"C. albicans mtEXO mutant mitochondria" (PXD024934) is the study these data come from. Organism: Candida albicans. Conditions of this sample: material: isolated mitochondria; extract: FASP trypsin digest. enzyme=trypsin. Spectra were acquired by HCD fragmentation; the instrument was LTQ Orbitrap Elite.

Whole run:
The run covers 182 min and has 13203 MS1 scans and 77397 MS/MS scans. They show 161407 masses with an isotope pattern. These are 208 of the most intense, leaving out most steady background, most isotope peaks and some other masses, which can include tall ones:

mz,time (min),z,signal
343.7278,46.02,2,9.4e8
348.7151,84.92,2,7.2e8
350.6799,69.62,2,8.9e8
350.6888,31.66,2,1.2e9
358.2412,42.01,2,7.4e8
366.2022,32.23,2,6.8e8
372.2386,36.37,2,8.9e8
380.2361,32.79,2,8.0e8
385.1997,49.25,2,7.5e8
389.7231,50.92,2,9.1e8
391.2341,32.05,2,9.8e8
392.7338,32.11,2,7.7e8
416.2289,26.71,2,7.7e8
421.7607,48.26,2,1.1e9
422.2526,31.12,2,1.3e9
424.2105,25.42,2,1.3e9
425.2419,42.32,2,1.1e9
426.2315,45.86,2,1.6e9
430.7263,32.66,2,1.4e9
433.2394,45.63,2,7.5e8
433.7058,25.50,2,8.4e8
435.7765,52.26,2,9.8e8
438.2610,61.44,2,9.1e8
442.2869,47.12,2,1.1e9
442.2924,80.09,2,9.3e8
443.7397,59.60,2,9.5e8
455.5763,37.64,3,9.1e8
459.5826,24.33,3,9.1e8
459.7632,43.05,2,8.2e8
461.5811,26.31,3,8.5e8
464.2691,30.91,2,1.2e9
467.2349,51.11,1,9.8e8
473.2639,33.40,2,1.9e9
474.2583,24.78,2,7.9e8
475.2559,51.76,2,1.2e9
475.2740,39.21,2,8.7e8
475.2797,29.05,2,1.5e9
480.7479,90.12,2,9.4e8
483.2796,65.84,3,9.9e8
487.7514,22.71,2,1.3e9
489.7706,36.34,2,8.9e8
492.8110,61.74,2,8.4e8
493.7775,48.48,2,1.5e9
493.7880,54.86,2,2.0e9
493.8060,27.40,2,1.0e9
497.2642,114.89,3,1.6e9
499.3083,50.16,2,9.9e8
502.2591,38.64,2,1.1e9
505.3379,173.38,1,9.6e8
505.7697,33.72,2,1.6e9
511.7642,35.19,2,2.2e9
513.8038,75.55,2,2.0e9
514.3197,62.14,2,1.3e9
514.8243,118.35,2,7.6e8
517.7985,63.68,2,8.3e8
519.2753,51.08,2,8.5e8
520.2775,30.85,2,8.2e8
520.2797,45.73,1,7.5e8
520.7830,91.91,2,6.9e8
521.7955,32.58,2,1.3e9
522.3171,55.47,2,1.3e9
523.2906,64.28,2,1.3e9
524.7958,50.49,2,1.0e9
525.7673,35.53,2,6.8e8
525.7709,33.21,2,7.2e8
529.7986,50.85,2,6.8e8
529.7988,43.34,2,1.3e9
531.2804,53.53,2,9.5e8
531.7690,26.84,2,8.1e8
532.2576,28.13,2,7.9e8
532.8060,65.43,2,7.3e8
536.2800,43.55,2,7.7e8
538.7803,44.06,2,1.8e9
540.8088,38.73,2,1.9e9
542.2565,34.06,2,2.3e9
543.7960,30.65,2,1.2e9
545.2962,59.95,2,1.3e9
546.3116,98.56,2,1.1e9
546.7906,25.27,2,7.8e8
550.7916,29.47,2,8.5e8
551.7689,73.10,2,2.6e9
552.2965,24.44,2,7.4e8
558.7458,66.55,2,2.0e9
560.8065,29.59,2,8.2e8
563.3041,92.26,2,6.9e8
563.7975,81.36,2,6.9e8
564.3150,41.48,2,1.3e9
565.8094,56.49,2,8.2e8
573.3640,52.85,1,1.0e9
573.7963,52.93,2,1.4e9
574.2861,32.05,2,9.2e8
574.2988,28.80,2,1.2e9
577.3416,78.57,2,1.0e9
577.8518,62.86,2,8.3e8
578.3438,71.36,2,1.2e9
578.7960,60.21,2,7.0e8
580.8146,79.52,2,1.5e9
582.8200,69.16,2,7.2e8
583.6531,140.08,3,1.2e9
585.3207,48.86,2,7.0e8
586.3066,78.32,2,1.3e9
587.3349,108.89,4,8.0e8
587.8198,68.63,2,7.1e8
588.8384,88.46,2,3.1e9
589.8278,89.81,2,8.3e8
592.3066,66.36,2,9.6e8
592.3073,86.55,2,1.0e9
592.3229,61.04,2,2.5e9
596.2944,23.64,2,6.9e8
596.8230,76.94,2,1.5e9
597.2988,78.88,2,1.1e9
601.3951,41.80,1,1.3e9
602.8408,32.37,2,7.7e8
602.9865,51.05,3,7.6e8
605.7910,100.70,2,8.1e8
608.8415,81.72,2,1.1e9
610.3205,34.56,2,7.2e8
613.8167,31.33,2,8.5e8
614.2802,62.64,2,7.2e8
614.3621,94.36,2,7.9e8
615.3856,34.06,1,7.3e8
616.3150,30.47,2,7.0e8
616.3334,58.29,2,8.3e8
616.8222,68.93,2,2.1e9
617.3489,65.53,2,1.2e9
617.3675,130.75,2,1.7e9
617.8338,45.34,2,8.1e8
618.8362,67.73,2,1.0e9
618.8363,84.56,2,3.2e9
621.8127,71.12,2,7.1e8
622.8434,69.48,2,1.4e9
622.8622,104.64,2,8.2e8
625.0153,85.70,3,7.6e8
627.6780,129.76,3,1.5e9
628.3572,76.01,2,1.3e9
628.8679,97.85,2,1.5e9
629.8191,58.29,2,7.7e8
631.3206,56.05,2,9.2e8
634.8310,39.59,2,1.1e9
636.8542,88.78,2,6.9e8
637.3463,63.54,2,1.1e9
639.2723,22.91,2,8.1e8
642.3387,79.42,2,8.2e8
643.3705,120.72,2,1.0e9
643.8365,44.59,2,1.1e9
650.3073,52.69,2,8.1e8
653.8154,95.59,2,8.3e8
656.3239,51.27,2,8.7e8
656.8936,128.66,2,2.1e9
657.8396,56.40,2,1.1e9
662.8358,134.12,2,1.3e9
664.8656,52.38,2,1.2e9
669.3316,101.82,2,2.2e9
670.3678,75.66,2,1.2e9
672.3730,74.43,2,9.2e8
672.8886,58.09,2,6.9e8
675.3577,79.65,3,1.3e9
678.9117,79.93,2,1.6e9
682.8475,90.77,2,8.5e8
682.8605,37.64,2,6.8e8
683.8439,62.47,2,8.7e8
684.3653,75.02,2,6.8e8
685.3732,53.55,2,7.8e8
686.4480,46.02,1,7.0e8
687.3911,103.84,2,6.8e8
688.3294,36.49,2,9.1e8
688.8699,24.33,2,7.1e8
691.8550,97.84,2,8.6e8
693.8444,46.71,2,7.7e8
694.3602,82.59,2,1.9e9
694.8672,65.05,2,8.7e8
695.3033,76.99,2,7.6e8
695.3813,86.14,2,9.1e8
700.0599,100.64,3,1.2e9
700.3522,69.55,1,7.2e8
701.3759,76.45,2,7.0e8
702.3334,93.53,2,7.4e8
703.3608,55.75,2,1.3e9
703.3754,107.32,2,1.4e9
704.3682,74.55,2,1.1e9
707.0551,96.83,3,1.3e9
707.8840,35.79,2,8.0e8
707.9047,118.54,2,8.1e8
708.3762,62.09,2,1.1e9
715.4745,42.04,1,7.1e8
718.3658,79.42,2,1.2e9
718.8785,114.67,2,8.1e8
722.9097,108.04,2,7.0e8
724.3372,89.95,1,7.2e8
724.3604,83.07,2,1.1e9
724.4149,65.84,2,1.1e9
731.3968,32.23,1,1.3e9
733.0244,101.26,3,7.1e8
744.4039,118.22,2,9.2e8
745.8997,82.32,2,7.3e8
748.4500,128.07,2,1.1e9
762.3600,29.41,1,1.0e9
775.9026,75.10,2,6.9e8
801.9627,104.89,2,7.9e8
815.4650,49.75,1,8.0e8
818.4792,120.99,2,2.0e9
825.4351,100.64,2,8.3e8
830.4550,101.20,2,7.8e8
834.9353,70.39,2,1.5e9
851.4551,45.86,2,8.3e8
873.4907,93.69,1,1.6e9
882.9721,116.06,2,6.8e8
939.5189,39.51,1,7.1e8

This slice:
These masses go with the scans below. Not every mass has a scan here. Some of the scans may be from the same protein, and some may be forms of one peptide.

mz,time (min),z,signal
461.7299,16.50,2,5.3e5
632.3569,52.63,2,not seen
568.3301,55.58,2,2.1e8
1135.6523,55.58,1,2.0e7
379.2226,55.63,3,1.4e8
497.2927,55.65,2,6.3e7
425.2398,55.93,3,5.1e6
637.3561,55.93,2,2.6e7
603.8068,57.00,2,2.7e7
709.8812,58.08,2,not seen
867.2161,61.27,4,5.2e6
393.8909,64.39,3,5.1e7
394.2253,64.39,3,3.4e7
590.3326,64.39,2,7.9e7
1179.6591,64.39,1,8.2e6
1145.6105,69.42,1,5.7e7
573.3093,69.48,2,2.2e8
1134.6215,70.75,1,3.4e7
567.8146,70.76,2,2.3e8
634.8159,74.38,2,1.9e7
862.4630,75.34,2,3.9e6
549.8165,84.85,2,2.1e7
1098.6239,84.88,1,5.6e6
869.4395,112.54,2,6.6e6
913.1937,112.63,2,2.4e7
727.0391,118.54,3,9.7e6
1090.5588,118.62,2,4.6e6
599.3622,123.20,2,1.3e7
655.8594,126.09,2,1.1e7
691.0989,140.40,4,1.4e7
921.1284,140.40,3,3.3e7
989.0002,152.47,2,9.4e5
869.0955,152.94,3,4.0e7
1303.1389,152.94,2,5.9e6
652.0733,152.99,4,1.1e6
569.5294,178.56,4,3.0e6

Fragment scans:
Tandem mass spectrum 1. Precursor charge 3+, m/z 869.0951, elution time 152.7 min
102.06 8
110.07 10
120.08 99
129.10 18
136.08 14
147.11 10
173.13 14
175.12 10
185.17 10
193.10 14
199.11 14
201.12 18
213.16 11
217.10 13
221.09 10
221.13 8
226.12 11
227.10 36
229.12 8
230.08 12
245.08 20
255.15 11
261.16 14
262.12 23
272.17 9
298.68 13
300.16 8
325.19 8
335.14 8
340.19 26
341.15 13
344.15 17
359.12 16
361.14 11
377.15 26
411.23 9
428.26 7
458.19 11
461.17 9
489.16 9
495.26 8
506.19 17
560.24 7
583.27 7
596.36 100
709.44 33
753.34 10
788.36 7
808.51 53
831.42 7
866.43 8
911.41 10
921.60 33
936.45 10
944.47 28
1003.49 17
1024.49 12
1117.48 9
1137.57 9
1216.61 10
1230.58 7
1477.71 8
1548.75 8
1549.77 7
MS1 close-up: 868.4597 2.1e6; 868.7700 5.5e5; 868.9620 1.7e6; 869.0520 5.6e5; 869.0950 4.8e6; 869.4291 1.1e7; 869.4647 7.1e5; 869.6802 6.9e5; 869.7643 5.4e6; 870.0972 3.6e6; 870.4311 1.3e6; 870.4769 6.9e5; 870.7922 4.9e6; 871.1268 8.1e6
Sequence: FNDEVLPELANFNVHLEESFNK, confident, 99%
From: Reticulon-like protein (CAALFM_C404800WA, A0A1D8PM53)
Fragment matches: 120.08 [immonium F], 944.47 [y16^2+], 340.19 [internal LPE], 377.15 [b3], 262.12 [b2], 129.10 [y1-18], 1003.49 [y8], 506.19 [b4], 344.15 [internal DEV], 359.12 [internal NDE], 261.16 [y2], 458.19 [internal NDEV], 753.34 [y6], 1216.61 [y10], 110.07 [immonium H], 147.11 [y1], 489.16 [b4-17], 411.23 [internal PELA], 1477.71 [y12], 866.43 [y7], 495.26 [y4], 102.06 [immonium E], 1548.75 [y13], 831.42 [y14^2+]

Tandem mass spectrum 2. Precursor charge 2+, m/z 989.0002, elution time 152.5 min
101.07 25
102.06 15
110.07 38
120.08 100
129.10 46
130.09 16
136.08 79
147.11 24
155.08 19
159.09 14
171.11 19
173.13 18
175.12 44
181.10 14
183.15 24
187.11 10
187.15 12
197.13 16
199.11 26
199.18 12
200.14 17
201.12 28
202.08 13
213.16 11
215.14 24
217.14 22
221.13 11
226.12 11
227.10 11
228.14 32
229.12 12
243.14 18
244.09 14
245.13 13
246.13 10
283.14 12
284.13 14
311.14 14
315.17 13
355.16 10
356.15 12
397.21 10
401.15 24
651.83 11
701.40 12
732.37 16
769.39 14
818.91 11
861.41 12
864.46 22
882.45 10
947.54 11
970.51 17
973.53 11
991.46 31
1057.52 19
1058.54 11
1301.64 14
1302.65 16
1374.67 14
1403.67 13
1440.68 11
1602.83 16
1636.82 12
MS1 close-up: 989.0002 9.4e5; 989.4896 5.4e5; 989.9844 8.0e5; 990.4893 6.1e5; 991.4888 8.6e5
Sequence: unassigned

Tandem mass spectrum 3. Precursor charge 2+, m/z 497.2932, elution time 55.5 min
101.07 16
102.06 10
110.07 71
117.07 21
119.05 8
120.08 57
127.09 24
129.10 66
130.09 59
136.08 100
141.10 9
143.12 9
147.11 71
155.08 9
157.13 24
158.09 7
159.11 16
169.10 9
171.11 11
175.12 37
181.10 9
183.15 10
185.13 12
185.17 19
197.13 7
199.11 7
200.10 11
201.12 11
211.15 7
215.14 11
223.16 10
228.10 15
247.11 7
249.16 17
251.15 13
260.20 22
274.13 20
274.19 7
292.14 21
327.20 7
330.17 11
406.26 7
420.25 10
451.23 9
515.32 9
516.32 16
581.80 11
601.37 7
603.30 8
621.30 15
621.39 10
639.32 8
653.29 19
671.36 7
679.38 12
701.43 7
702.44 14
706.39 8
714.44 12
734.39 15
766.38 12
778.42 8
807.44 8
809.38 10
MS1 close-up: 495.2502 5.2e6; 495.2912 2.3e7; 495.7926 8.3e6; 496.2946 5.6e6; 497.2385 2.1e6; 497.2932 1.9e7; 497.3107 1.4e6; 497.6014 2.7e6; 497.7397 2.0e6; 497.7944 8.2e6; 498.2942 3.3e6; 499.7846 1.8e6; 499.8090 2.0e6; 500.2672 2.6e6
Sequence: GPHIDTLIK, confident, 98%
From: Reticulon-like protein (CAALFM_C404800WA, A0A1D8PM53)
Fragment matches: 147.11 [y1], 110.07 [immonium H], 129.10 [y1-18], 130.09 [y1-17], 127.09 [a2], 260.20 [y2], 292.14 [b3], 274.13 [b3-18], 621.30 [b6], 734.39 [b7], 702.44 [y6], 330.17 [internal IDT], 420.25 [y7^2+], 155.08 [b2], 603.30 [b6-18], 706.39 [a7]

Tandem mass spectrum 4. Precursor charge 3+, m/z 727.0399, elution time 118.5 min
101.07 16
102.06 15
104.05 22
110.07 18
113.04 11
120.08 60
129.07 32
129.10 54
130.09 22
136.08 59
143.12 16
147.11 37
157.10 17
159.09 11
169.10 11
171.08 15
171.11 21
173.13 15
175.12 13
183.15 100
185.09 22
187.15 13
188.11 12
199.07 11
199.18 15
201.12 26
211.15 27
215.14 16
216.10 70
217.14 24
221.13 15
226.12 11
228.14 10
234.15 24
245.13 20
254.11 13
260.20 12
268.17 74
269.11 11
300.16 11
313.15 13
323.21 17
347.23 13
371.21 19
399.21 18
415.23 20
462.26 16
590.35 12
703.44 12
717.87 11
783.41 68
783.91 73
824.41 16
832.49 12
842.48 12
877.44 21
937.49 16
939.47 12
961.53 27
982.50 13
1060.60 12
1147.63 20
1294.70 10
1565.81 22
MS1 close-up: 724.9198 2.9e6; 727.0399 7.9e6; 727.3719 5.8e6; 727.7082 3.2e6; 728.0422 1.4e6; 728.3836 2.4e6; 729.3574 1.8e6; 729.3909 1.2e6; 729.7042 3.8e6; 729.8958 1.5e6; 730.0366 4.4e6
Sequence: TNPIGMPSSFSVEELKDLSK, confident, 99%
From: Guanosine-diphosphatase (GDA1, Q8TGH6)
Fragment matches: 268.17 [internal PIG], 783.91 [y14^2+ isotope], 216.10 [b2], 783.41 [y14^2+], 120.08 [immonium F], 129.10 [y1-18], 147.11 [y1], 961.53 [y8], 234.15 [y2], 1565.81 [y14], 130.09 [y1-17], 104.05 [immonium M], 877.44 [y16^2+], 1147.63 [y10], 399.21 [internal PIGM], 462.26 [y4], 102.06 [immonium E], 313.15 [b3], 347.23 [y3], 982.50 [y18^2+], 832.49 [y7], 188.11 [a2], 1060.60 [y9], 703.44 [y6], 590.35 [y5], 199.07 [b2-17], 1294.70 [y11]

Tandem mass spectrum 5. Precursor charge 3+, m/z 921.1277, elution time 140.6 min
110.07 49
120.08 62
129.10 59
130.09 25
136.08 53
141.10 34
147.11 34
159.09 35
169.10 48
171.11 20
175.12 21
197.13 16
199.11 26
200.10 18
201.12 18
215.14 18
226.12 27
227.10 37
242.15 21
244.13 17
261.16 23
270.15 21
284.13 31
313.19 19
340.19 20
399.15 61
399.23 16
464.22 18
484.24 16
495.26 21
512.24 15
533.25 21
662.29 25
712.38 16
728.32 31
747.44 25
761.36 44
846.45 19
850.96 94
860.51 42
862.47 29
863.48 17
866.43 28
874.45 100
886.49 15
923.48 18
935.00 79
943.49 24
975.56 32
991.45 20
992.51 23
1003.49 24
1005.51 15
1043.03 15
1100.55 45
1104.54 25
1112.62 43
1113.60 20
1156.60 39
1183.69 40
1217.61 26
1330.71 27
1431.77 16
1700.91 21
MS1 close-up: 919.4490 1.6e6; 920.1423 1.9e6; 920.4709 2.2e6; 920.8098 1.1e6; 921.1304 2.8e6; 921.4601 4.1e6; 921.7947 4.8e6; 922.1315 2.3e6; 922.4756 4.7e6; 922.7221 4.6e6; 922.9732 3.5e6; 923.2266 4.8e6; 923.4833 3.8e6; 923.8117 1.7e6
Against scan 1, this peptide measures about 156.10 Da heavier. Recurring here: scan 1's y1, y2, y4, y7 and y8. Shifted by that mass: that scan's b3 to 533.25 (b4 here), b4 to 662.29 (b5 here).
Sequence: RFNDEVLPELANFNVHLEESFNK, probable, 90%
From: Reticulon-like protein (CAALFM_C404800WA, A0A1D8PM53)
Fragment matches: 874.45 [b7], 120.08 [immonium F], 129.10 [y1-18], 110.07 [immonium H], 1100.55 [b9], 761.36 [b6], 147.11 [y1], 866.43 [y7], 662.29 [b5], 130.09 [y1-17], 1003.49 [y8], 992.51 [y17-17^2+], 261.16 [y2], 495.26 [y4], 533.25 [b4], 340.19 [internal LPE], 846.45 [a7], 244.13 [y2-17]

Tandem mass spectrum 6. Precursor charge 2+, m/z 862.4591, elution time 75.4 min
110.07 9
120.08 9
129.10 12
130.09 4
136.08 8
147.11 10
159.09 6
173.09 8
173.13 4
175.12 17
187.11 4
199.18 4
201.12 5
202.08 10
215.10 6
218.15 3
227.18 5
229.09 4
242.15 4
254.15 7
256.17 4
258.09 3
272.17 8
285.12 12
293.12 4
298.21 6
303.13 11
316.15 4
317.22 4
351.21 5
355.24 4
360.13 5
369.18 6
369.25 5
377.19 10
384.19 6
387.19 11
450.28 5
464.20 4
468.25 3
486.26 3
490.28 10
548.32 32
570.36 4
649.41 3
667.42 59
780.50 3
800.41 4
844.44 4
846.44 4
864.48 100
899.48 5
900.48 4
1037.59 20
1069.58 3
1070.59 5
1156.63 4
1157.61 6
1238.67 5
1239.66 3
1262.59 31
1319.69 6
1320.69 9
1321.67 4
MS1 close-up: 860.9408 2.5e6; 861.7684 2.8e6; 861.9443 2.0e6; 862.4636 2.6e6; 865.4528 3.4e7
Sequence: ATVDVSNPC(+57.02)IPPGVVAK, confident, 99%
From: Guanosine-diphosphatase (GDA1, Q8TGH6)
Fragment matches: 667.42 [y7], 1037.59 [y10], 129.10 [y1-18], 387.19 [b4], 147.11 [y1], 173.09 [b2], 254.15 [b3-18], 369.18 [b4-18], 201.12 [y2-17], 351.21 [internal PPGV], 1238.67 [y12], 450.28 [internal PPGVV], 570.36 [y6], 317.22 [y3], 316.15 [internal TVD], 130.09 [y1-17], 256.17 [internal GVV], 218.15 [y2], 780.50 [y8], 468.25 [b5-18], 486.26 [b5]

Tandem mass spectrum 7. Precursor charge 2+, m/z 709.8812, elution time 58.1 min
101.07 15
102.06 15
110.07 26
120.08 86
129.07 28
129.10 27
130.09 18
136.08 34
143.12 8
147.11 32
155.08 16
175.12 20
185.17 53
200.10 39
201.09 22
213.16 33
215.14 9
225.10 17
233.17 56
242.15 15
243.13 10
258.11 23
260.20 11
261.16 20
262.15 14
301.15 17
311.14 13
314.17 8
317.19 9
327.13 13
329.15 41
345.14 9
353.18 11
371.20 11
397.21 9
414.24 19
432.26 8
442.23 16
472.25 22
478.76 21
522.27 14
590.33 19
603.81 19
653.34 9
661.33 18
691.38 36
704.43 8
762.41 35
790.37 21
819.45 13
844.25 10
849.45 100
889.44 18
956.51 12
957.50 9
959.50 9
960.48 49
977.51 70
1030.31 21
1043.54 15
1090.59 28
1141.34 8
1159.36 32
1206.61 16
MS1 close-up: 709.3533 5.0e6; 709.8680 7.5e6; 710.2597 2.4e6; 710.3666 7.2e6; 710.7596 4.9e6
Sequence: IVYSHDIETTLK, confident, 99%
From: Reticulon-like protein (CAALFM_C404800WA, A0A1D8PM53)
Fragment matches: 185.17 [a2], 136.08 [immonium Y], 213.16 [b2], 147.11 [y1], 129.10 [y1-18], 110.07 [immonium H], 478.76 [y8^2+], 603.81 [y10^2+], 130.09 [y1-17], 1206.61 [y10], 102.06 [immonium E], 1043.54 [y9], 522.27 [y9^2+], 819.45 [y7], 956.51 [y8], 260.20 [y2], 653.34 [y11^2+], 704.43 [y6]
Further peaks fit a co-eluting peptide: AGAELQSATSAAVSR (2+, m/z 709.87): 129.07 [b2], 175.12 [y1], 200.10 [b3], 262.15 [y2], 329.15 [b4], 432.26 [y4], 442.23 [b5], 590.33 [y6], 691.38 [y7], 762.41 [y8], 849.45 [y9], 977.51 [y10], 1090.59 [y11]

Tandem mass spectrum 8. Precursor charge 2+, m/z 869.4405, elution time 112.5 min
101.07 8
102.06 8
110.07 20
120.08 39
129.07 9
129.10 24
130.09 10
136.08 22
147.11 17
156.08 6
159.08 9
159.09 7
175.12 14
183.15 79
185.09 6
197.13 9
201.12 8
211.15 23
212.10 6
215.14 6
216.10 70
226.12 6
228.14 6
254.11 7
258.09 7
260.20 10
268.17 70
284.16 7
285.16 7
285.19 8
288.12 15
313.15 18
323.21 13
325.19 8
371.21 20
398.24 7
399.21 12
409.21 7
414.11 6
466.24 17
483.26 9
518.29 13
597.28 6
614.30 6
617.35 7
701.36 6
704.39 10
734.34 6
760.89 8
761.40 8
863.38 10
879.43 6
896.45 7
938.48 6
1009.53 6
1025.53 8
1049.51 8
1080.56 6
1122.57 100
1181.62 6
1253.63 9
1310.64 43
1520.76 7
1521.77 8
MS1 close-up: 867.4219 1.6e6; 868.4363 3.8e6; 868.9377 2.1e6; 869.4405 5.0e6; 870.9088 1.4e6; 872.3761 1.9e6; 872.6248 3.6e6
Sequence: TNPIGMPSSFSVEELK at M+2, confident, 99%
From: Guanosine-diphosphatase (GDA1, Q8TGH6)
Fragment matches: 1122.57 [y10], 183.15 [internal PI-28], 216.10 [b2], 268.17 [internal PIG], 1310.64 [y12], 120.08 [immonium F], 129.10 [y1-18], 211.15 [internal PI], 313.15 [b3], 147.11 [y1], 466.24 [b5-17], 518.29 [y4], 399.21 [internal PIGM], 130.09 [y1-17], 704.39 [y6], 260.20 [y2], 483.26 [b5], 1253.63 [y11], 761.40 [y14^2+ isotope], 325.19 [internal NPI], 1521.77 [y14 isotope], 760.89 [y14^2+], 1025.53 [y9], 102.06 [immonium E], 617.35 [y5], 409.21 [b4-17], 285.16 [a3], 1520.76 [y14], 185.09 [internal PS], 614.30 [b6], 938.48 [y8], 597.28 [b6-17], 212.10 [internal NP]

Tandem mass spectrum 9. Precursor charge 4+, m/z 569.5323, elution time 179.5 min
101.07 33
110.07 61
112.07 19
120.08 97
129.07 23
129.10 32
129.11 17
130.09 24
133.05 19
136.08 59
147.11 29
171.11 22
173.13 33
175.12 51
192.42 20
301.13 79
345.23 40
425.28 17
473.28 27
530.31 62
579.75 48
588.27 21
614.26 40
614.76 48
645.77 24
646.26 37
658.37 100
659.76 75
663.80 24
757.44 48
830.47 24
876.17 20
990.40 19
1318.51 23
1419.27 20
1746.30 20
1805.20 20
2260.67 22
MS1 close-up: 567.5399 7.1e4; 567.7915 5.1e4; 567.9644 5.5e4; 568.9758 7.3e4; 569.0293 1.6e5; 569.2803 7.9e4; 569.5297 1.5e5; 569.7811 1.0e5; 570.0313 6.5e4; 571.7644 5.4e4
Sequence: no confident match
Part of the spectrum fits: YHVVDHEYDC(+57.02)VVVGAGGAGLR (4+, m/z 569.03): 175.12 [y1], 301.13 [b2], 345.23 [y3], 473.28 [y5], 530.31 [y6], 757.44 [y9], 1318.51 [b10]

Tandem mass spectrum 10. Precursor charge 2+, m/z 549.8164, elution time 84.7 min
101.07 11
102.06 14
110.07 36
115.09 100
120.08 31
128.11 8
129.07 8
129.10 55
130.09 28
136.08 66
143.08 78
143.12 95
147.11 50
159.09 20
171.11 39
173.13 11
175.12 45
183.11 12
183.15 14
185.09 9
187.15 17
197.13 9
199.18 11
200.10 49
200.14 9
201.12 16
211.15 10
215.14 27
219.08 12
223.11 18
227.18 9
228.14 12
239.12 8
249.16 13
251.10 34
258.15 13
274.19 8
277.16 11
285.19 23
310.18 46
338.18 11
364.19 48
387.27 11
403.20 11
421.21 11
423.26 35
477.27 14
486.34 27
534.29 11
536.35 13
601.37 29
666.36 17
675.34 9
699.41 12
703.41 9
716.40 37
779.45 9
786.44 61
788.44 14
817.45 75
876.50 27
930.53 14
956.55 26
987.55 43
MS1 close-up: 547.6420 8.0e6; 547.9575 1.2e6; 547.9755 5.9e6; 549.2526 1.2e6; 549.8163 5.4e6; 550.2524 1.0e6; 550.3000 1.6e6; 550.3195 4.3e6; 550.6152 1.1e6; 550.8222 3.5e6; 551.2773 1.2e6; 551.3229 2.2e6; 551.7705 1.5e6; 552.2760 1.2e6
Sequence: AAGISYILYK, confident, 99%
From: Reticulon-like protein (CAALFM_C404800WA, A0A1D8PM53)
Fragment matches: 115.09 [a2], 143.08 [b2], 136.08 [immonium Y], 786.44 [y6], 129.10 [y1-18], 147.11 [y1], 200.10 [b3], 364.19 [internal ISY], 310.18 [y2], 423.26 [y3], 130.09 [y1-17], 956.55 [y8], 477.27 [internal ISYI], 536.35 [y4], 258.15 [internal GIS], 699.41 [y5], 421.21 [internal GISY]

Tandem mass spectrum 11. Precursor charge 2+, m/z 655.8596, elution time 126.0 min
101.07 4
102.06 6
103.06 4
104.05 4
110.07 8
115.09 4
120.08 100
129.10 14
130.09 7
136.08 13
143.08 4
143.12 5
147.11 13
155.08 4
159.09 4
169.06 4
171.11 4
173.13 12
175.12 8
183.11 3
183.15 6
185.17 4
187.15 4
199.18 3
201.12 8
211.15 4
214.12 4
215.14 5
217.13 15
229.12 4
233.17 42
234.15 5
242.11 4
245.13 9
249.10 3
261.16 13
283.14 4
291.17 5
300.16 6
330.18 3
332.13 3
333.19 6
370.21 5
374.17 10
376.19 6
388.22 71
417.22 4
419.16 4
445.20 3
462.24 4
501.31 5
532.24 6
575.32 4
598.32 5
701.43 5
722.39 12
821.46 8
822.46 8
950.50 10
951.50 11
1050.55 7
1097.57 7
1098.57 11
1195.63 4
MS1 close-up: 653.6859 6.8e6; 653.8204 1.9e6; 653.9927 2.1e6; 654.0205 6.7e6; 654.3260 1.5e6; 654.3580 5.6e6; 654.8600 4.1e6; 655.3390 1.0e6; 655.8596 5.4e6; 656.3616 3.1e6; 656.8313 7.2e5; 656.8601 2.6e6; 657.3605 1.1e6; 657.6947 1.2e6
Sequence: FLDSFSLIPGSK, confident, 99%
From: UBX domain-containing protein (CAALFM_C107390WA, Q59WE0)
Fragment matches: 120.08 [immonium F], 388.22 [y4], 233.17 [a2], 129.10 [y1-18], 261.16 [b2], 147.11 [y1], 173.13 [internal SL-28], 201.12 [internal SL], 130.09 [y1-17], 1050.55 [y10], 376.19 [b3], 701.43 [y7], 291.17 [y3], 234.15 [y2], 501.31 [y5], 370.21 [y4-18], 242.11 [internal PGS], 229.12 [internal LD], 155.08 [internal PG], 183.11 [internal SL-18]
Further peaks fit a co-eluting peptide: IPFEVFIEGTR (2+, m/z 654.36): 175.12 [y1], 211.15 [b2], 333.19 [y3], 462.24 [y4], 575.32 [y5], 722.39 [y6], 821.46 [y7], 950.50 [y8], 1097.57 [y9]

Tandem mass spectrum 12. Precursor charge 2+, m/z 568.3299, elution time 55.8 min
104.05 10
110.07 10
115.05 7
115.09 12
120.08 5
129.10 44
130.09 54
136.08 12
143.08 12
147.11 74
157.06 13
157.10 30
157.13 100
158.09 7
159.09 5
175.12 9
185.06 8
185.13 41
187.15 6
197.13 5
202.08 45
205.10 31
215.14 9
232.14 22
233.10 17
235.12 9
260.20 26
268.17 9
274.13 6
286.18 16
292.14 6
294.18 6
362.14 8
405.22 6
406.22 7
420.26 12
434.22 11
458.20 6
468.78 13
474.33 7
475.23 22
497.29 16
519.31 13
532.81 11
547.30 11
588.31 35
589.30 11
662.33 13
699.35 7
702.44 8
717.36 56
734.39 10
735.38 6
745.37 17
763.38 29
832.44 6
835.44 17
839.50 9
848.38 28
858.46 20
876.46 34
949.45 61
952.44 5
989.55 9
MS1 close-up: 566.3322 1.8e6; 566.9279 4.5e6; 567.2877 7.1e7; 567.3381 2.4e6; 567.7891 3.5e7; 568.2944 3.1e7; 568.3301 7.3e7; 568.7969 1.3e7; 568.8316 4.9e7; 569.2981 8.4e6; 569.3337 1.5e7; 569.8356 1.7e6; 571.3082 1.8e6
Compared with scan 3, this peptide measures about 142.07 Da heavier. Recurring here: that scan's y1, y2, y6 and y7^2+. Moved by the same mass: that scan's b3 to 434.22 (b5 here), b6 to 763.38 (b8 here), b7 to 876.46 (b9 here).
Sequence: AAGPHIDTLIK, confident, 99%
From: Reticulon-like protein (CAALFM_C404800WA, A0A1D8PM53)
Fragment matches: 147.11 [y1], 130.09 [y1-17], 129.10 [y1-18], 876.46 [b9], 763.38 [b8], 260.20 [y2], 858.46 [b9-18], 745.37 [b8-18], 497.29 [y9^2+], 286.18 [y5-18^2+], 468.78 [y8^2+], 519.31 [a6], 662.33 [b7], 143.08 [b2], 420.26 [y7^2+], 115.09 [a2], 434.22 [b5], 547.30 [b6], 532.81 [y10^2+], 110.07 [immonium H], 989.55 [b10], 839.50 [y7], 702.44 [y6], 474.33 [y4], 406.22 [a5], 735.38 [a8], 292.14 [internal GPH]
Further peaks fit a co-eluting peptide: AITMEINEGR (2+, m/z 567.29): 175.12 [y1], 185.13 [b2], 232.14 [y2], 475.23 [y4], 588.31 [y5], 717.36 [y6], 949.45 [y8]

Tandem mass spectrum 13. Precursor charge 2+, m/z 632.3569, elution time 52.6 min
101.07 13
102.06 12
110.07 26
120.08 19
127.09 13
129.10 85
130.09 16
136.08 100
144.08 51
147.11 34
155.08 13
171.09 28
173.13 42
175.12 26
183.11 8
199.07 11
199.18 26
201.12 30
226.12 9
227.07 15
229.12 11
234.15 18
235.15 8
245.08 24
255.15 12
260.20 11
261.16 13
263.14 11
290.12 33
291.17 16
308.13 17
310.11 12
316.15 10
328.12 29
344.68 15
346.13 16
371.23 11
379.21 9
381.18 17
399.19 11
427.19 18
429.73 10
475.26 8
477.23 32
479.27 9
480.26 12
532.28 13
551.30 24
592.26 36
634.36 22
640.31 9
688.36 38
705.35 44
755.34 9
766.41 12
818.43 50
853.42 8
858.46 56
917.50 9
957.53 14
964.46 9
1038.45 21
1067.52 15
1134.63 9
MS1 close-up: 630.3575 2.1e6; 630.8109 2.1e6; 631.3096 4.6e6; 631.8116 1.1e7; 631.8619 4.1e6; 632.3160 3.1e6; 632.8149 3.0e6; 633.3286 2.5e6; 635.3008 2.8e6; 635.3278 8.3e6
Sequence: KTGPIGSFIQSK at M+1, unlikely, 35%
From: Reticulon-like protein (CAALFM_C404800WA, A0A1D8PM53), if the peptide is right
Fragment matches: 129.10 [y1-18], 147.11 [y1], 120.08 [immonium F], 234.15 [y2], 130.09 [y1-17], 101.07 [immonium Q], 480.26 [y9-17^2+], 766.41 [y7], 1134.63 [y11]

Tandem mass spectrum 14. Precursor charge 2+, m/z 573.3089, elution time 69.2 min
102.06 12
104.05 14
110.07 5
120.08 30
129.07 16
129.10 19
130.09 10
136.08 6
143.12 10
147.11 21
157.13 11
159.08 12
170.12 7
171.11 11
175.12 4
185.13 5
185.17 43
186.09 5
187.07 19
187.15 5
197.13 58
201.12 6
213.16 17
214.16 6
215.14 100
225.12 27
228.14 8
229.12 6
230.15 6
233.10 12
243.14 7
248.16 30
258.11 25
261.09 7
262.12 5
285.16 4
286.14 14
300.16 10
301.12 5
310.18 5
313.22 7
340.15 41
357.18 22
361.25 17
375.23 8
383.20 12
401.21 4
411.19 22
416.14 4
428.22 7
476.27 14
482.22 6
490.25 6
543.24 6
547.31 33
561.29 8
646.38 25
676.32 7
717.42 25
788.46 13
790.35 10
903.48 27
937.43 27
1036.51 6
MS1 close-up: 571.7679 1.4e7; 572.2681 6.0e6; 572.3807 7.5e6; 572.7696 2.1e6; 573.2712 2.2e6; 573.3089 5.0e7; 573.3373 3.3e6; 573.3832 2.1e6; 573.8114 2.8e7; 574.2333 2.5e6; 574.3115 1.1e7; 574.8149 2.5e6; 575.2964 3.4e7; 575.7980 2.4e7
Sequence: EIDAAVADITK, confident, 99%
From: Reticulon-like protein (CAALFM_C404800WA, A0A1D8PM53)
Fragment matches: 215.14 [a2], 340.15 [b3-18], 547.31 [y5], 248.16 [y2], 225.12 [b2-18], 903.48 [y9], 258.11 [internal DAA], 717.42 [y7], 646.38 [y6], 357.18 [internal DAAV], 411.19 [b4-18], 147.11 [y1], 129.10 [y1-18], 187.07 [internal DA], 361.25 [y3], 476.27 [y4], 286.14 [internal VAD], 788.46 [y8], 159.08 [internal DA-28], 102.06 [a1], 171.11 [internal AV], 130.09 [y1-17], 300.16 [internal IDA], 143.12 [internal AV-28], 243.14 [b2], 201.12 [internal ID-28], 482.22 [b5-18], 229.12 [internal ID], 230.15 [y2-18], 401.21 [internal ADIT]

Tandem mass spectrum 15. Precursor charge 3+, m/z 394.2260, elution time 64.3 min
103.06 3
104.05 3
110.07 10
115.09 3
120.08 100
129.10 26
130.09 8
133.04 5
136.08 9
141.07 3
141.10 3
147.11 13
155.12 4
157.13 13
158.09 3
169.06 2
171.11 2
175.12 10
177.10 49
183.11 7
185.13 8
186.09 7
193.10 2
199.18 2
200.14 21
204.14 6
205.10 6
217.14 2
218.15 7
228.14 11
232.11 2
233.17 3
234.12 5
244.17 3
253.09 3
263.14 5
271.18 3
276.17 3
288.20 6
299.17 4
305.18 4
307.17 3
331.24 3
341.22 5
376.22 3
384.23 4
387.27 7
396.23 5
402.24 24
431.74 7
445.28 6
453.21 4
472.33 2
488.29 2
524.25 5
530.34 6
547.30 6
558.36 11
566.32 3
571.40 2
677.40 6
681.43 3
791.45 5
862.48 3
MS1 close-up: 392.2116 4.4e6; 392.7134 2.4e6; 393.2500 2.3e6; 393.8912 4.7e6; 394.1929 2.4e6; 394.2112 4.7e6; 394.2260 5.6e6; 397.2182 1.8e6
Sequence: GFLANFKPTGK at M+1, confident, 99%
From: Reticulon-like protein (CAALFM_C404800WA, A0A1D8PM53)
Fragment matches: 120.08 [immonium F], 177.10 [a2], 129.10 [y1-18], 402.24 [y4], 147.11 [y1], 157.13 [internal LA-28], 130.09 [y1-17], 185.13 [internal LA], 186.09 [internal AN], 431.74 [y8^2+], 204.14 [y2], 530.34 [y5], 677.40 [y6], 205.10 [b2], 791.45 [y7], 396.23 [y7^2+], 299.17 [internal LAN], 305.18 [y3], 384.23 [y4-18], 276.17 [internal FK], 862.48 [y8], 158.09 [internal AN-28], 488.29 [y9^2+]

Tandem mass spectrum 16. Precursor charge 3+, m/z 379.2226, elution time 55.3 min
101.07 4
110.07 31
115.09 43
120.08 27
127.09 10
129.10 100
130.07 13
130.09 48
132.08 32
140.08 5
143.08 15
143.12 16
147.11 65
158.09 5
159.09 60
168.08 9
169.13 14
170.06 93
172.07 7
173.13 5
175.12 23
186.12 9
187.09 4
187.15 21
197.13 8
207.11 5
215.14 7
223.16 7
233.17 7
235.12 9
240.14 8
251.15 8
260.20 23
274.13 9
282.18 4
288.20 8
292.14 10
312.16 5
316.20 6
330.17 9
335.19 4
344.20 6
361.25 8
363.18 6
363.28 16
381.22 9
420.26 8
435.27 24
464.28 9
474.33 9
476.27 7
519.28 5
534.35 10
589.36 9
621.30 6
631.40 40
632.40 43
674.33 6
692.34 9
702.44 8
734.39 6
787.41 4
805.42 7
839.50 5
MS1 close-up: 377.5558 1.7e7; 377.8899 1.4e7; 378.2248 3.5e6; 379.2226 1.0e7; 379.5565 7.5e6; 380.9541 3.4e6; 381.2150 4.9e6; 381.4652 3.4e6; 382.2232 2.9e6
The same neutral mass as scan 12, in a different charge state and at about the same time. Recurring here: scan 12's b2, y1, y2, y4, y6, y7 and y7^2+.
Sequence: AAGPHIDTLIK, confident, 99%
From: Reticulon-like protein (CAALFM_C404800WA, A0A1D8PM53)
Fragment matches: 129.10 [y1-18], 147.11 [y1], 130.09 [y1-17], 115.09 [a2], 110.07 [immonium H], 260.20 [y2], 187.15 [y3^2+], 143.08 [b2], 292.14 [internal GPH], 474.33 [y4], 330.17 [internal IDT], 589.36 [y5], 702.44 [y6], 420.26 [y7^2+], 363.18 [internal AGPH], 312.16 [internal IDT-18], 839.50 [y7]

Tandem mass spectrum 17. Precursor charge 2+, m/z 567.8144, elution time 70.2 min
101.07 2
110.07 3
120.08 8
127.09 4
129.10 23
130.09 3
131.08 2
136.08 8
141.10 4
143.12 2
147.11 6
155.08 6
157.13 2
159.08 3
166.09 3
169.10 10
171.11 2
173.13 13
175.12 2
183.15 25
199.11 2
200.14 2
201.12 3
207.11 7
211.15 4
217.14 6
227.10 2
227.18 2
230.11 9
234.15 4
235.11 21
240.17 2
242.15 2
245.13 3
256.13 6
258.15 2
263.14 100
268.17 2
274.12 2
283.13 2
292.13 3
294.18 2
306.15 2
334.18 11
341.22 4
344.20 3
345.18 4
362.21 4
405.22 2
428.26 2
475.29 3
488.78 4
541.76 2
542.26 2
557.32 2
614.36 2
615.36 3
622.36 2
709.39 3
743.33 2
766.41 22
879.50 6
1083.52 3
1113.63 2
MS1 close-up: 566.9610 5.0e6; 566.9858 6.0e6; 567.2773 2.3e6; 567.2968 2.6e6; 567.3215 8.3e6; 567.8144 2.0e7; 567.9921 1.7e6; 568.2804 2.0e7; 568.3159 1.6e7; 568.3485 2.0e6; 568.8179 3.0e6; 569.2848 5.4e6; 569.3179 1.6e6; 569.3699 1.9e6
Sequence: TGPIGSFIQSK, confident, 99%
From: Reticulon-like protein (CAALFM_C404800WA, A0A1D8PM53)
Fragment matches: 129.10 [y1-18], 766.41 [y7], 120.08 [immonium F], 147.11 [y1], 879.50 [y8], 256.13 [b3], 488.78 [y9^2+], 362.21 [y3], 234.15 [y2], 345.18 [y3-17], 130.09 [y1-17], 159.08 [b2], 709.39 [y6], 344.20 [y3-18], 292.13 [internal GSF], 475.29 [y4], 131.08 [a2], 258.15 [internal IGS], 405.22 [internal IGSF], 268.17 [internal GPI], 622.36 [y5], 101.07 [immonium Q]

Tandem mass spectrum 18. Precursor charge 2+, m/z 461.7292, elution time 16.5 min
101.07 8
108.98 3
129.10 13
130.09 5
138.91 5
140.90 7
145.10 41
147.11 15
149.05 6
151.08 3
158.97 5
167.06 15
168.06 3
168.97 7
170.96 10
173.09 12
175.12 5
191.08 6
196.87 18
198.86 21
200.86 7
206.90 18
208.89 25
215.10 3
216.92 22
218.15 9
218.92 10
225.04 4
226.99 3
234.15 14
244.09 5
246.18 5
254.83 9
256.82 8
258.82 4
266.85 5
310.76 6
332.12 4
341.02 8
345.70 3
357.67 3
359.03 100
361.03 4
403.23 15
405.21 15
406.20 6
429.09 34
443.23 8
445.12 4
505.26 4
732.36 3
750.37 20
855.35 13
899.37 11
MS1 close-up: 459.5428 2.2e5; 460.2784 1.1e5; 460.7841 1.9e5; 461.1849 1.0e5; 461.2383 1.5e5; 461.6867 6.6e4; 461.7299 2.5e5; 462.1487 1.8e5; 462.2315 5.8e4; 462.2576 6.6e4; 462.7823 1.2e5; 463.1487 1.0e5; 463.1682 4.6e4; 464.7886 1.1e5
Sequence: TAGSTVGDSK, confident, 99%
From: Reticulon-like protein (CAALFM_C404800WA, A0A1D8PM53)
Fragment matches: 145.10 [a2], 750.37 [y8], 147.11 [y1], 234.15 [y2], 129.10 [y1-18], 173.09 [b2], 406.20 [y4], 130.09 [y1-17], 505.26 [y5], 732.36 [y8-18]

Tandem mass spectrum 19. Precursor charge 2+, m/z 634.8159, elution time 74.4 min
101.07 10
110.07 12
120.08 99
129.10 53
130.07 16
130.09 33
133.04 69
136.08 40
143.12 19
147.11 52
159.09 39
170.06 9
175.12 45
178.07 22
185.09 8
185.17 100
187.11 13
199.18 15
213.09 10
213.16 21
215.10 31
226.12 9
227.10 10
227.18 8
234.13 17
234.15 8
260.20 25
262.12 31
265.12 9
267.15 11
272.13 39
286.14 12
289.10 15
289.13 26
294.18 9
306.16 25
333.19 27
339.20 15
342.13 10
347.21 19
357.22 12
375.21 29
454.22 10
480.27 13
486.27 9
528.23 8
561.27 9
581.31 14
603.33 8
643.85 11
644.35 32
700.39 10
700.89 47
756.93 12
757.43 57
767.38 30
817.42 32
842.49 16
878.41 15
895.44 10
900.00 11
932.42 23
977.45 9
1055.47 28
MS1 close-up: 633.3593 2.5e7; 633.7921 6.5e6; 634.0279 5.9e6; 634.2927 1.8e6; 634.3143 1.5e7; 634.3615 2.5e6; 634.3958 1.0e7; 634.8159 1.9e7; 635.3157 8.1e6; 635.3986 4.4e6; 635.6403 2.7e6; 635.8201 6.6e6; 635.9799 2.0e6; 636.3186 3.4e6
Sequence: LVC(+57.02)QGETFWK at M+1, confident, 99%
From: Guanosine-diphosphatase (GDA1, Q8TGH6)
Fragment matches: 185.17 [a2], 120.08 [immonium F], 133.04 [immonium C(cam)], 129.10 [y1-18], 147.11 [y1], 159.09 [immonium W], 130.09 [y1-17], 767.38 [y6], 1055.47 [y8], 333.19 [y2], 213.16 [b2], 878.41 [y7-17], 581.31 [y4], 480.27 [y3], 895.44 [y7], 101.07 [immonium Q]

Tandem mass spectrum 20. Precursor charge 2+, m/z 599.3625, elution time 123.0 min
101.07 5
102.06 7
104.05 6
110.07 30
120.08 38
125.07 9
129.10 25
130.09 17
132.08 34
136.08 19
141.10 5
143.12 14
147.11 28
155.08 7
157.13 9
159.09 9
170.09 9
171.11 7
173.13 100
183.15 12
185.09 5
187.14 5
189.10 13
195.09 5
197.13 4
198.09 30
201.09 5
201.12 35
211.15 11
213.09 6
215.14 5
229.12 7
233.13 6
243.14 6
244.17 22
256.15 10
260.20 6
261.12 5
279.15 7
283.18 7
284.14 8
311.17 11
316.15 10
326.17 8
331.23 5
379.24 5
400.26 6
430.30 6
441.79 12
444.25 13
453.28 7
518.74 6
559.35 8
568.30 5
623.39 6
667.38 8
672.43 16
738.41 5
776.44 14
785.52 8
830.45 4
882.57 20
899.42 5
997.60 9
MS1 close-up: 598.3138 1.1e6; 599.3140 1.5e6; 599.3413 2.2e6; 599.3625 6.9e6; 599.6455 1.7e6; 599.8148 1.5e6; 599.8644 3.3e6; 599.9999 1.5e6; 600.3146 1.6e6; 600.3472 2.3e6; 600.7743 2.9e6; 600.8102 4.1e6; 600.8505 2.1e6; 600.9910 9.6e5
Sequence: SLDPLLEVALK, confident, 99%
From: Guanosine-diphosphatase (GDA1, Q8TGH6)
Fragment matches: 173.13 [a2], 201.12 [b2], 147.11 [y1], 129.10 [y1-18], 882.57 [y8], 130.09 [y1-17], 672.43 [y6], 441.79 [y8^2+], 316.15 [b3], 997.60 [y9], 785.52 [y7], 326.17 [internal LDP], 559.35 [y5], 453.28 [internal PLLE], 102.06 [immonium E], 260.20 [y2], 430.30 [y4], 331.23 [y3]

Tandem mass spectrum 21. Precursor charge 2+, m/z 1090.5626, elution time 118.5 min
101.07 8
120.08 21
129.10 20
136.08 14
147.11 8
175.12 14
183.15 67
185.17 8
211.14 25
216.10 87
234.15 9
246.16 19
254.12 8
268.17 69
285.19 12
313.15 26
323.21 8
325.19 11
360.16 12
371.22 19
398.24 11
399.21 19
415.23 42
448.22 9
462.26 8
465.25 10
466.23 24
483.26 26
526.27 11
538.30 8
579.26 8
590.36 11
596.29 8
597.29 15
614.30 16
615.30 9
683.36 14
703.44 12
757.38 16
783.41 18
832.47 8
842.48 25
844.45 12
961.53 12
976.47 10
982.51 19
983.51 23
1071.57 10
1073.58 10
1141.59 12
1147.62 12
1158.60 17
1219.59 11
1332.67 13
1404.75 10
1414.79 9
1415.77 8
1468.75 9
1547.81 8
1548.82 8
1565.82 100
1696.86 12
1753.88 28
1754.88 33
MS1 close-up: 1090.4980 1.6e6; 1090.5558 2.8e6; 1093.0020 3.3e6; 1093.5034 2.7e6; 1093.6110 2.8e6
Sequence: TNPIGMPSSFSVEELKDLSK at M+1, confident, 99%
From: Guanosine-diphosphatase (GDA1, Q8TGH6)
Fragment matches: 1565.82 [y14], 216.10 [b2], 268.17 [internal PIG], 183.15 [internal PI-28], 1754.88 [y16 isotope], 1753.88 [y16], 483.26 [b5], 313.15 [b3], 211.14 [internal PI], 466.23 [b5-17], 120.08 [immonium F], 129.10 [y1-18], 399.21 [internal PIGM], 982.51 [y18^2+], 783.41 [y14^2+], 614.30 [b6], 1696.86 [y15], 1147.62 [y10], 703.44 [y6], 961.53 [y8], 590.36 [y5], 325.19 [internal NPI], 465.25 [b5-18], 234.15 [y2], 1468.75 [y13], 147.11 [y1], 1548.82 [y14-18 isotope], 462.26 [y4], 832.47 [y7], 596.29 [b6-18], 1547.81 [y14-18]

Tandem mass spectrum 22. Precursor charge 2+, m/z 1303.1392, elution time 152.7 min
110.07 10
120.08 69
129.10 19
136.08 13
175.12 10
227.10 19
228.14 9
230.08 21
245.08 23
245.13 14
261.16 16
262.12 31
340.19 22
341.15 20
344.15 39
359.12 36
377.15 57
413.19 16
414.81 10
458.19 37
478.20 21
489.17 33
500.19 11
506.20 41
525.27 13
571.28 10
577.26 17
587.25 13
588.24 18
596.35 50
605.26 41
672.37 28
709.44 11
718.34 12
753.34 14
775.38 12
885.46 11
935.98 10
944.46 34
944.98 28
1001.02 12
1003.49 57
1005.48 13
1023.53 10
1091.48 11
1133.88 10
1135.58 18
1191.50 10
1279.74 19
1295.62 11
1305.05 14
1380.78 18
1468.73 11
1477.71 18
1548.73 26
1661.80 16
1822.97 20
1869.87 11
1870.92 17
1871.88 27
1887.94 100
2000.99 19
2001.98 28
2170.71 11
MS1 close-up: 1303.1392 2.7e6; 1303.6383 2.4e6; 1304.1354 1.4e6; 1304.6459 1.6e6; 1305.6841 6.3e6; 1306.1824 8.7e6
The same neutral mass as scan 1, in a different charge state and at about the same time. Recurring here: that scan's b3, b4, y2, y6, y8, y12, y13 and y16^2+.
Sequence: FNDEVLPELANFNVHLEESFNK, confident, 99%
From: Reticulon-like protein (CAALFM_C404800WA, A0A1D8PM53)
Fragment matches: 1887.94 [y16], 120.08 [immonium F], 1003.49 [y8], 377.15 [b3], 605.26 [b5], 506.20 [b4], 344.15 [internal DEV], 458.19 [internal NDEV], 359.12 [internal NDE], 944.46 [y16^2+], 489.17 [b4-17], 262.12 [b2], 2001.98 [y17 isotope], 1548.73 [y13], 245.08 [internal DE], 340.19 [internal LPE], 230.08 [internal ND], 478.20 [a4], 2000.99 [y17], 129.10 [y1-18], 227.10 [internal PE], 588.24 [b5-17], 1477.71 [y12], 577.26 [a5], 1870.92 [y16-17], 261.16 [y2], 1661.80 [y14], 753.34 [y6], 525.27 [internal PELAN], 587.25 [b5-18], 718.34 [b6], 1001.02 [y17^2+], 110.07 [immonium H]

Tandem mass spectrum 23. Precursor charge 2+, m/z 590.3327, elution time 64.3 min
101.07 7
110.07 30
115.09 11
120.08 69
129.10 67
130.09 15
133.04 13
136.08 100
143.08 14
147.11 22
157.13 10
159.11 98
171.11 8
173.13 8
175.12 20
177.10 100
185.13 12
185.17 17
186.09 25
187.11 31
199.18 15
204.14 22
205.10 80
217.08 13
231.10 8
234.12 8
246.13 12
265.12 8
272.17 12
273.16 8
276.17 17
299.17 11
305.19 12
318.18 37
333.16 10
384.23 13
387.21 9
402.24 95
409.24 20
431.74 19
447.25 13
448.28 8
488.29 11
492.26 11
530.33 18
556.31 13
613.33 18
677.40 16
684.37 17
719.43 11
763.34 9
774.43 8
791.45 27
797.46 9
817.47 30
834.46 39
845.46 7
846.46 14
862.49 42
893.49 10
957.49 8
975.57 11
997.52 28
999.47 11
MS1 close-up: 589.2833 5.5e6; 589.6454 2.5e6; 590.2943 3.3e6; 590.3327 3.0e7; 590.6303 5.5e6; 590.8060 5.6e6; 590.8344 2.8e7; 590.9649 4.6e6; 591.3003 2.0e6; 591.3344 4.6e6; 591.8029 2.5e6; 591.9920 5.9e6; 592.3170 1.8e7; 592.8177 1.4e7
Sequence: GFLANFKPTGK, confident, 99%
From: Reticulon-like protein (CAALFM_C404800WA, A0A1D8PM53)
Fragment matches: 177.10 [a2], 402.24 [y4], 205.10 [b2], 120.08 [immonium F], 129.10 [y1-18], 862.49 [y8], 318.18 [b3], 187.11 [y2-17], 791.45 [y7], 186.09 [internal AN], 204.14 [y2], 147.11 [y1], 431.74 [y8^2+], 530.33 [y5], 276.17 [internal FK], 677.40 [y6], 130.09 [y1-17], 384.23 [y4-18], 185.13 [internal LA], 305.19 [y3], 975.57 [y9], 299.17 [internal LAN], 488.29 [y9^2+], 157.13 [internal LA-28], 333.16 [internal ANF], 774.43 [y7-17], 845.46 [y8-17]

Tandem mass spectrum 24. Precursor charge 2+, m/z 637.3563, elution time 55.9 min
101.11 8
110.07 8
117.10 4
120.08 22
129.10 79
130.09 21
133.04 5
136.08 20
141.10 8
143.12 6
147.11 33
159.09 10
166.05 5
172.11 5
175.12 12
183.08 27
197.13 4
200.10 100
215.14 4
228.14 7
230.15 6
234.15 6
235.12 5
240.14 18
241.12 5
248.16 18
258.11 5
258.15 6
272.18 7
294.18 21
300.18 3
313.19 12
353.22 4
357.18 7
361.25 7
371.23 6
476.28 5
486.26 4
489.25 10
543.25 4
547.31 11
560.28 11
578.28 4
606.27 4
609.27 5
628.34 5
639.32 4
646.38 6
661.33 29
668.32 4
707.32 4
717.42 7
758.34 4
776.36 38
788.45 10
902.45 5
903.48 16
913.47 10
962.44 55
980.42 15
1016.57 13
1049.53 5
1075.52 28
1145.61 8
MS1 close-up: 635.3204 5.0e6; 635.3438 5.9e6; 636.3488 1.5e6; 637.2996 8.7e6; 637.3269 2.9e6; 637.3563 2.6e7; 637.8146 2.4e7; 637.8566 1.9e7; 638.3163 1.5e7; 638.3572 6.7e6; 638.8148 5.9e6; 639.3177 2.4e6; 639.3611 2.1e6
Relative to scan 14, this peptide measures about 128.09 Da heavier. Recurring here: scan 14's y2, y3, y4, y5, y6, y7, y8 and y9. Moved by the same mass: scan 14's b2 to 371.23 (b3 here).
Sequence: KEIDAAVADITK, confident, 99%
From: Reticulon-like protein (CAALFM_C404800WA, A0A1D8PM53)
Fragment matches: 129.10 [y1-18], 147.11 [y1], 130.09 [y1-17], 240.14 [b2-18], 248.16 [y2], 903.48 [y9], 1016.57 [y10], 313.19 [internal AAVA], 547.31 [y5], 788.45 [y8], 913.47 [b9], 1145.61 [y11], 101.11 [a1], 357.18 [internal DAAV], 361.25 [y3], 717.42 [y7], 258.15 [b2], 230.15 [a2], 371.23 [b3], 646.38 [y6], 628.34 [b6], 241.12 [b2-17], 258.11 [internal DAA], 476.28 [y4], 353.22 [b3-18], 486.26 [b4]

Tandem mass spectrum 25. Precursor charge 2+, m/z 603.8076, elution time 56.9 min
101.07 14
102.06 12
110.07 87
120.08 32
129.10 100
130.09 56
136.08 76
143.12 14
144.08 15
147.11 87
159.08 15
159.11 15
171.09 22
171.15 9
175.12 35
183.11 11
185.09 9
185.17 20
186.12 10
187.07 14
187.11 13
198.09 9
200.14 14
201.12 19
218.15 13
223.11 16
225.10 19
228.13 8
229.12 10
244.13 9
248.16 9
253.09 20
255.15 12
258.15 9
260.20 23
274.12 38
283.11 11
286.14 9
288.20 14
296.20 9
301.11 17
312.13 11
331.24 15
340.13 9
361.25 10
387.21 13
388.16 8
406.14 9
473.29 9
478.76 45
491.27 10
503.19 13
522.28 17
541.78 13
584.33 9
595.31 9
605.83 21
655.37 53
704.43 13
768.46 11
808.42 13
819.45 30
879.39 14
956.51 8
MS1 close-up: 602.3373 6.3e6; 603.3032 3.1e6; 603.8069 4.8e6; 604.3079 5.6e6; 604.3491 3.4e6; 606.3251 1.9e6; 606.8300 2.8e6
Compared with scan 7, this peptide measures about 212.15 Da lighter. Recurring here: scan 7's y1, y2, y6, y7, y8, y8^2+ and y9^2+.
Sequence: YSHDIETTLK, confident, 99%
From: Reticulon-like protein (CAALFM_C404800WA, A0A1D8PM53)
Fragment matches: 129.10 [y1-18], 110.07 [immonium H], 147.11 [y1], 136.08 [immonium Y], 130.09 [y1-17], 478.76 [y8^2+], 819.45 [y7], 260.20 [y2], 522.28 [y9^2+], 223.11 [a2], 503.19 [b4], 704.43 [y6], 102.06 [immonium E], 361.25 [y3], 340.13 [internal SHD], 956.51 [y8], 388.16 [b3]

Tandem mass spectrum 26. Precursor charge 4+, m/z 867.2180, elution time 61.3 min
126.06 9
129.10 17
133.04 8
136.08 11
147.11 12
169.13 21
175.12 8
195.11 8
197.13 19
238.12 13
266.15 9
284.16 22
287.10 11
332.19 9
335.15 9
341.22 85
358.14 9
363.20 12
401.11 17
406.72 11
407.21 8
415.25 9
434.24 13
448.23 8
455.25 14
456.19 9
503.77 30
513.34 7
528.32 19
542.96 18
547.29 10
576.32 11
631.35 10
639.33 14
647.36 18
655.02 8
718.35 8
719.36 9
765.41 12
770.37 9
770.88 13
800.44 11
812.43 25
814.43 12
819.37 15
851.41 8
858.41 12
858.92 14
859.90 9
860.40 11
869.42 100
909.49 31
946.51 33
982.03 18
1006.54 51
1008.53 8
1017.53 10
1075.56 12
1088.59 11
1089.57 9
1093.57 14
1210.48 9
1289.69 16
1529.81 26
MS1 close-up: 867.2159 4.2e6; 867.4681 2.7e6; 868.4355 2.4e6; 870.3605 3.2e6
Sequence: TALQVNKPAADSPHVPPPAAAAAPVSPPPPSQQQK at M+1, probable, 90%
From: Guanosine-diphosphatase (GDA1, Q8TGH6)
Fragment matches: 341.22 [internal LQV], 1006.54 [y9], 946.51 [b19^2+], 909.49 [y8], 503.77 [y9^2+], 1529.81 [b15], 812.43 [y7], 284.16 [internal PVS], 169.13 [internal VP-28], 197.13 [internal VP], 647.36 [b13^2+], 982.03 [b20^2+], 542.96 [b16^3+], 129.10 [y1-18], 1289.69 [y12], 1093.57 [y10], 455.25 [y8^2+], 434.24 [internal PPPAA], 765.41 [b15^2+], 147.11 [y1], 814.43 [y17-17^2+], 1075.56 [y10-18], 363.20 [internal PPPA], 406.72 [y7^2+], 1088.59 [b23^2+], 631.35 [b19^3+], 547.29 [y10^2+], 266.15 [y4^2+], 1008.53 [b21-18^2+], 655.02 [b20^3+], 195.11 [internal PP]

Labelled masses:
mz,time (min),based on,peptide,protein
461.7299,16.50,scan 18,TAGSTVGDSK,Reticulon-like protein (A0A1D8PM53)
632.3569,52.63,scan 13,KTGPIGSFIQSK at M+1 (only a guess),"Reticulon-like protein (A0A1D8PM53), if the peptide is right"
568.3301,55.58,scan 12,AAGPHIDTLIK,Reticulon-like protein (A0A1D8PM53)
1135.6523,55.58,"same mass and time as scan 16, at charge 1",AAGPHIDTLIK,Reticulon-like protein (A0A1D8PM53)
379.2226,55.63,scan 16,AAGPHIDTLIK,Reticulon-like protein (A0A1D8PM53)
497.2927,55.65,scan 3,GPHIDTLIK,Reticulon-like protein (A0A1D8PM53)
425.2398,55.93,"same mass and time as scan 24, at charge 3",KEIDAAVADITK,Reticulon-like protein (A0A1D8PM53)
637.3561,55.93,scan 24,KEIDAAVADITK,Reticulon-like protein (A0A1D8PM53)
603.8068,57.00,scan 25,YSHDIETTLK,Reticulon-like protein (A0A1D8PM53)
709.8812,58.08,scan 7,IVYSHDIETTLK,Reticulon-like protein (A0A1D8PM53)
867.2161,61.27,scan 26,TALQVNKPAADSPHVPPPAAAAAPVSPPPPSQQQK at M+1,GDA1
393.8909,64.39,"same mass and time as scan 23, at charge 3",GFLANFKPTGK,Reticulon-like protein (A0A1D8PM53)
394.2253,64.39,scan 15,GFLANFKPTGK at M+1,Reticulon-like protein (A0A1D8PM53)
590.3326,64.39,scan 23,GFLANFKPTGK,Reticulon-like protein (A0A1D8PM53)
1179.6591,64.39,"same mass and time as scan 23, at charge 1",GFLANFKPTGK,Reticulon-like protein (A0A1D8PM53)
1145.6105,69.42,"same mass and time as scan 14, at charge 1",EIDAAVADITK,Reticulon-like protein (A0A1D8PM53)
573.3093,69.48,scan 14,EIDAAVADITK,Reticulon-like protein (A0A1D8PM53)
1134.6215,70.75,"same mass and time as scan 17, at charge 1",TGPIGSFIQSK,Reticulon-like protein (A0A1D8PM53)
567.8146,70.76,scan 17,TGPIGSFIQSK,Reticulon-like protein (A0A1D8PM53)
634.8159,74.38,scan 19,LVC(+57.02)QGETFWK at M+1,GDA1
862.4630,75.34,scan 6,ATVDVSNPC(+57.02)IPPGVVAK,GDA1
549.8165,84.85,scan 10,AAGISYILYK,Reticulon-like protein (A0A1D8PM53)
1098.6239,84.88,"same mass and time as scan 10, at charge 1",AAGISYILYK,Reticulon-like protein (A0A1D8PM53)
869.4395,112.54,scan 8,TNPIGMPSSFSVEELK at M+2,GDA1
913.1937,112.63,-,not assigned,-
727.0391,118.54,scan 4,TNPIGMPSSFSVEELKDLSK,GDA1
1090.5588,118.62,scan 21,TNPIGMPSSFSVEELKDLSK at M+1,GDA1
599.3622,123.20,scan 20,SLDPLLEVALK,GDA1
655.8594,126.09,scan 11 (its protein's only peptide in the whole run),FLDSFSLIPGSK,UBX domain-containing protein (Q59WE0) (rests on one peptide)
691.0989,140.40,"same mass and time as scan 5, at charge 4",RFNDEVLPELANFNVHLEESFNK,Reticulon-like protein (A0A1D8PM53)
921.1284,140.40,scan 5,RFNDEVLPELANFNVHLEESFNK,Reticulon-like protein (A0A1D8PM53)
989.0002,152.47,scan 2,not assigned,-
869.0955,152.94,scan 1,FNDEVLPELANFNVHLEESFNK,Reticulon-like protein (A0A1D8PM53)
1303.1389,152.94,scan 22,FNDEVLPELANFNVHLEESFNK,Reticulon-like protein (A0A1D8PM53)
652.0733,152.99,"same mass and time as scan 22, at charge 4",FNDEVLPELANFNVHLEESFNK,Reticulon-like protein (A0A1D8PM53)
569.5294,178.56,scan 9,not assigned,-

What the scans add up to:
- Scans 1, 3, 5, 7, 10, 12, 14, 15, 16, 17, 18, 22, 23, 24 and 25: 12 peptides of Reticulon-like protein (CAALFM_C404800WA, A0A1D8PM53). These scans cover residues 116-126, 131-175, 205-216, 232-242, 244-254 and 259-268 of its 366 residues. Scan 13 may belong here too.
- Scans 4, 6, 8, 19, 20, 21 and 26: 6 peptides of Guanosine-diphosphatase (GDA1, Q8TGH6). These scans cover residues 34-68, 215-225, 396-412 and 493-522 of its 599 residues.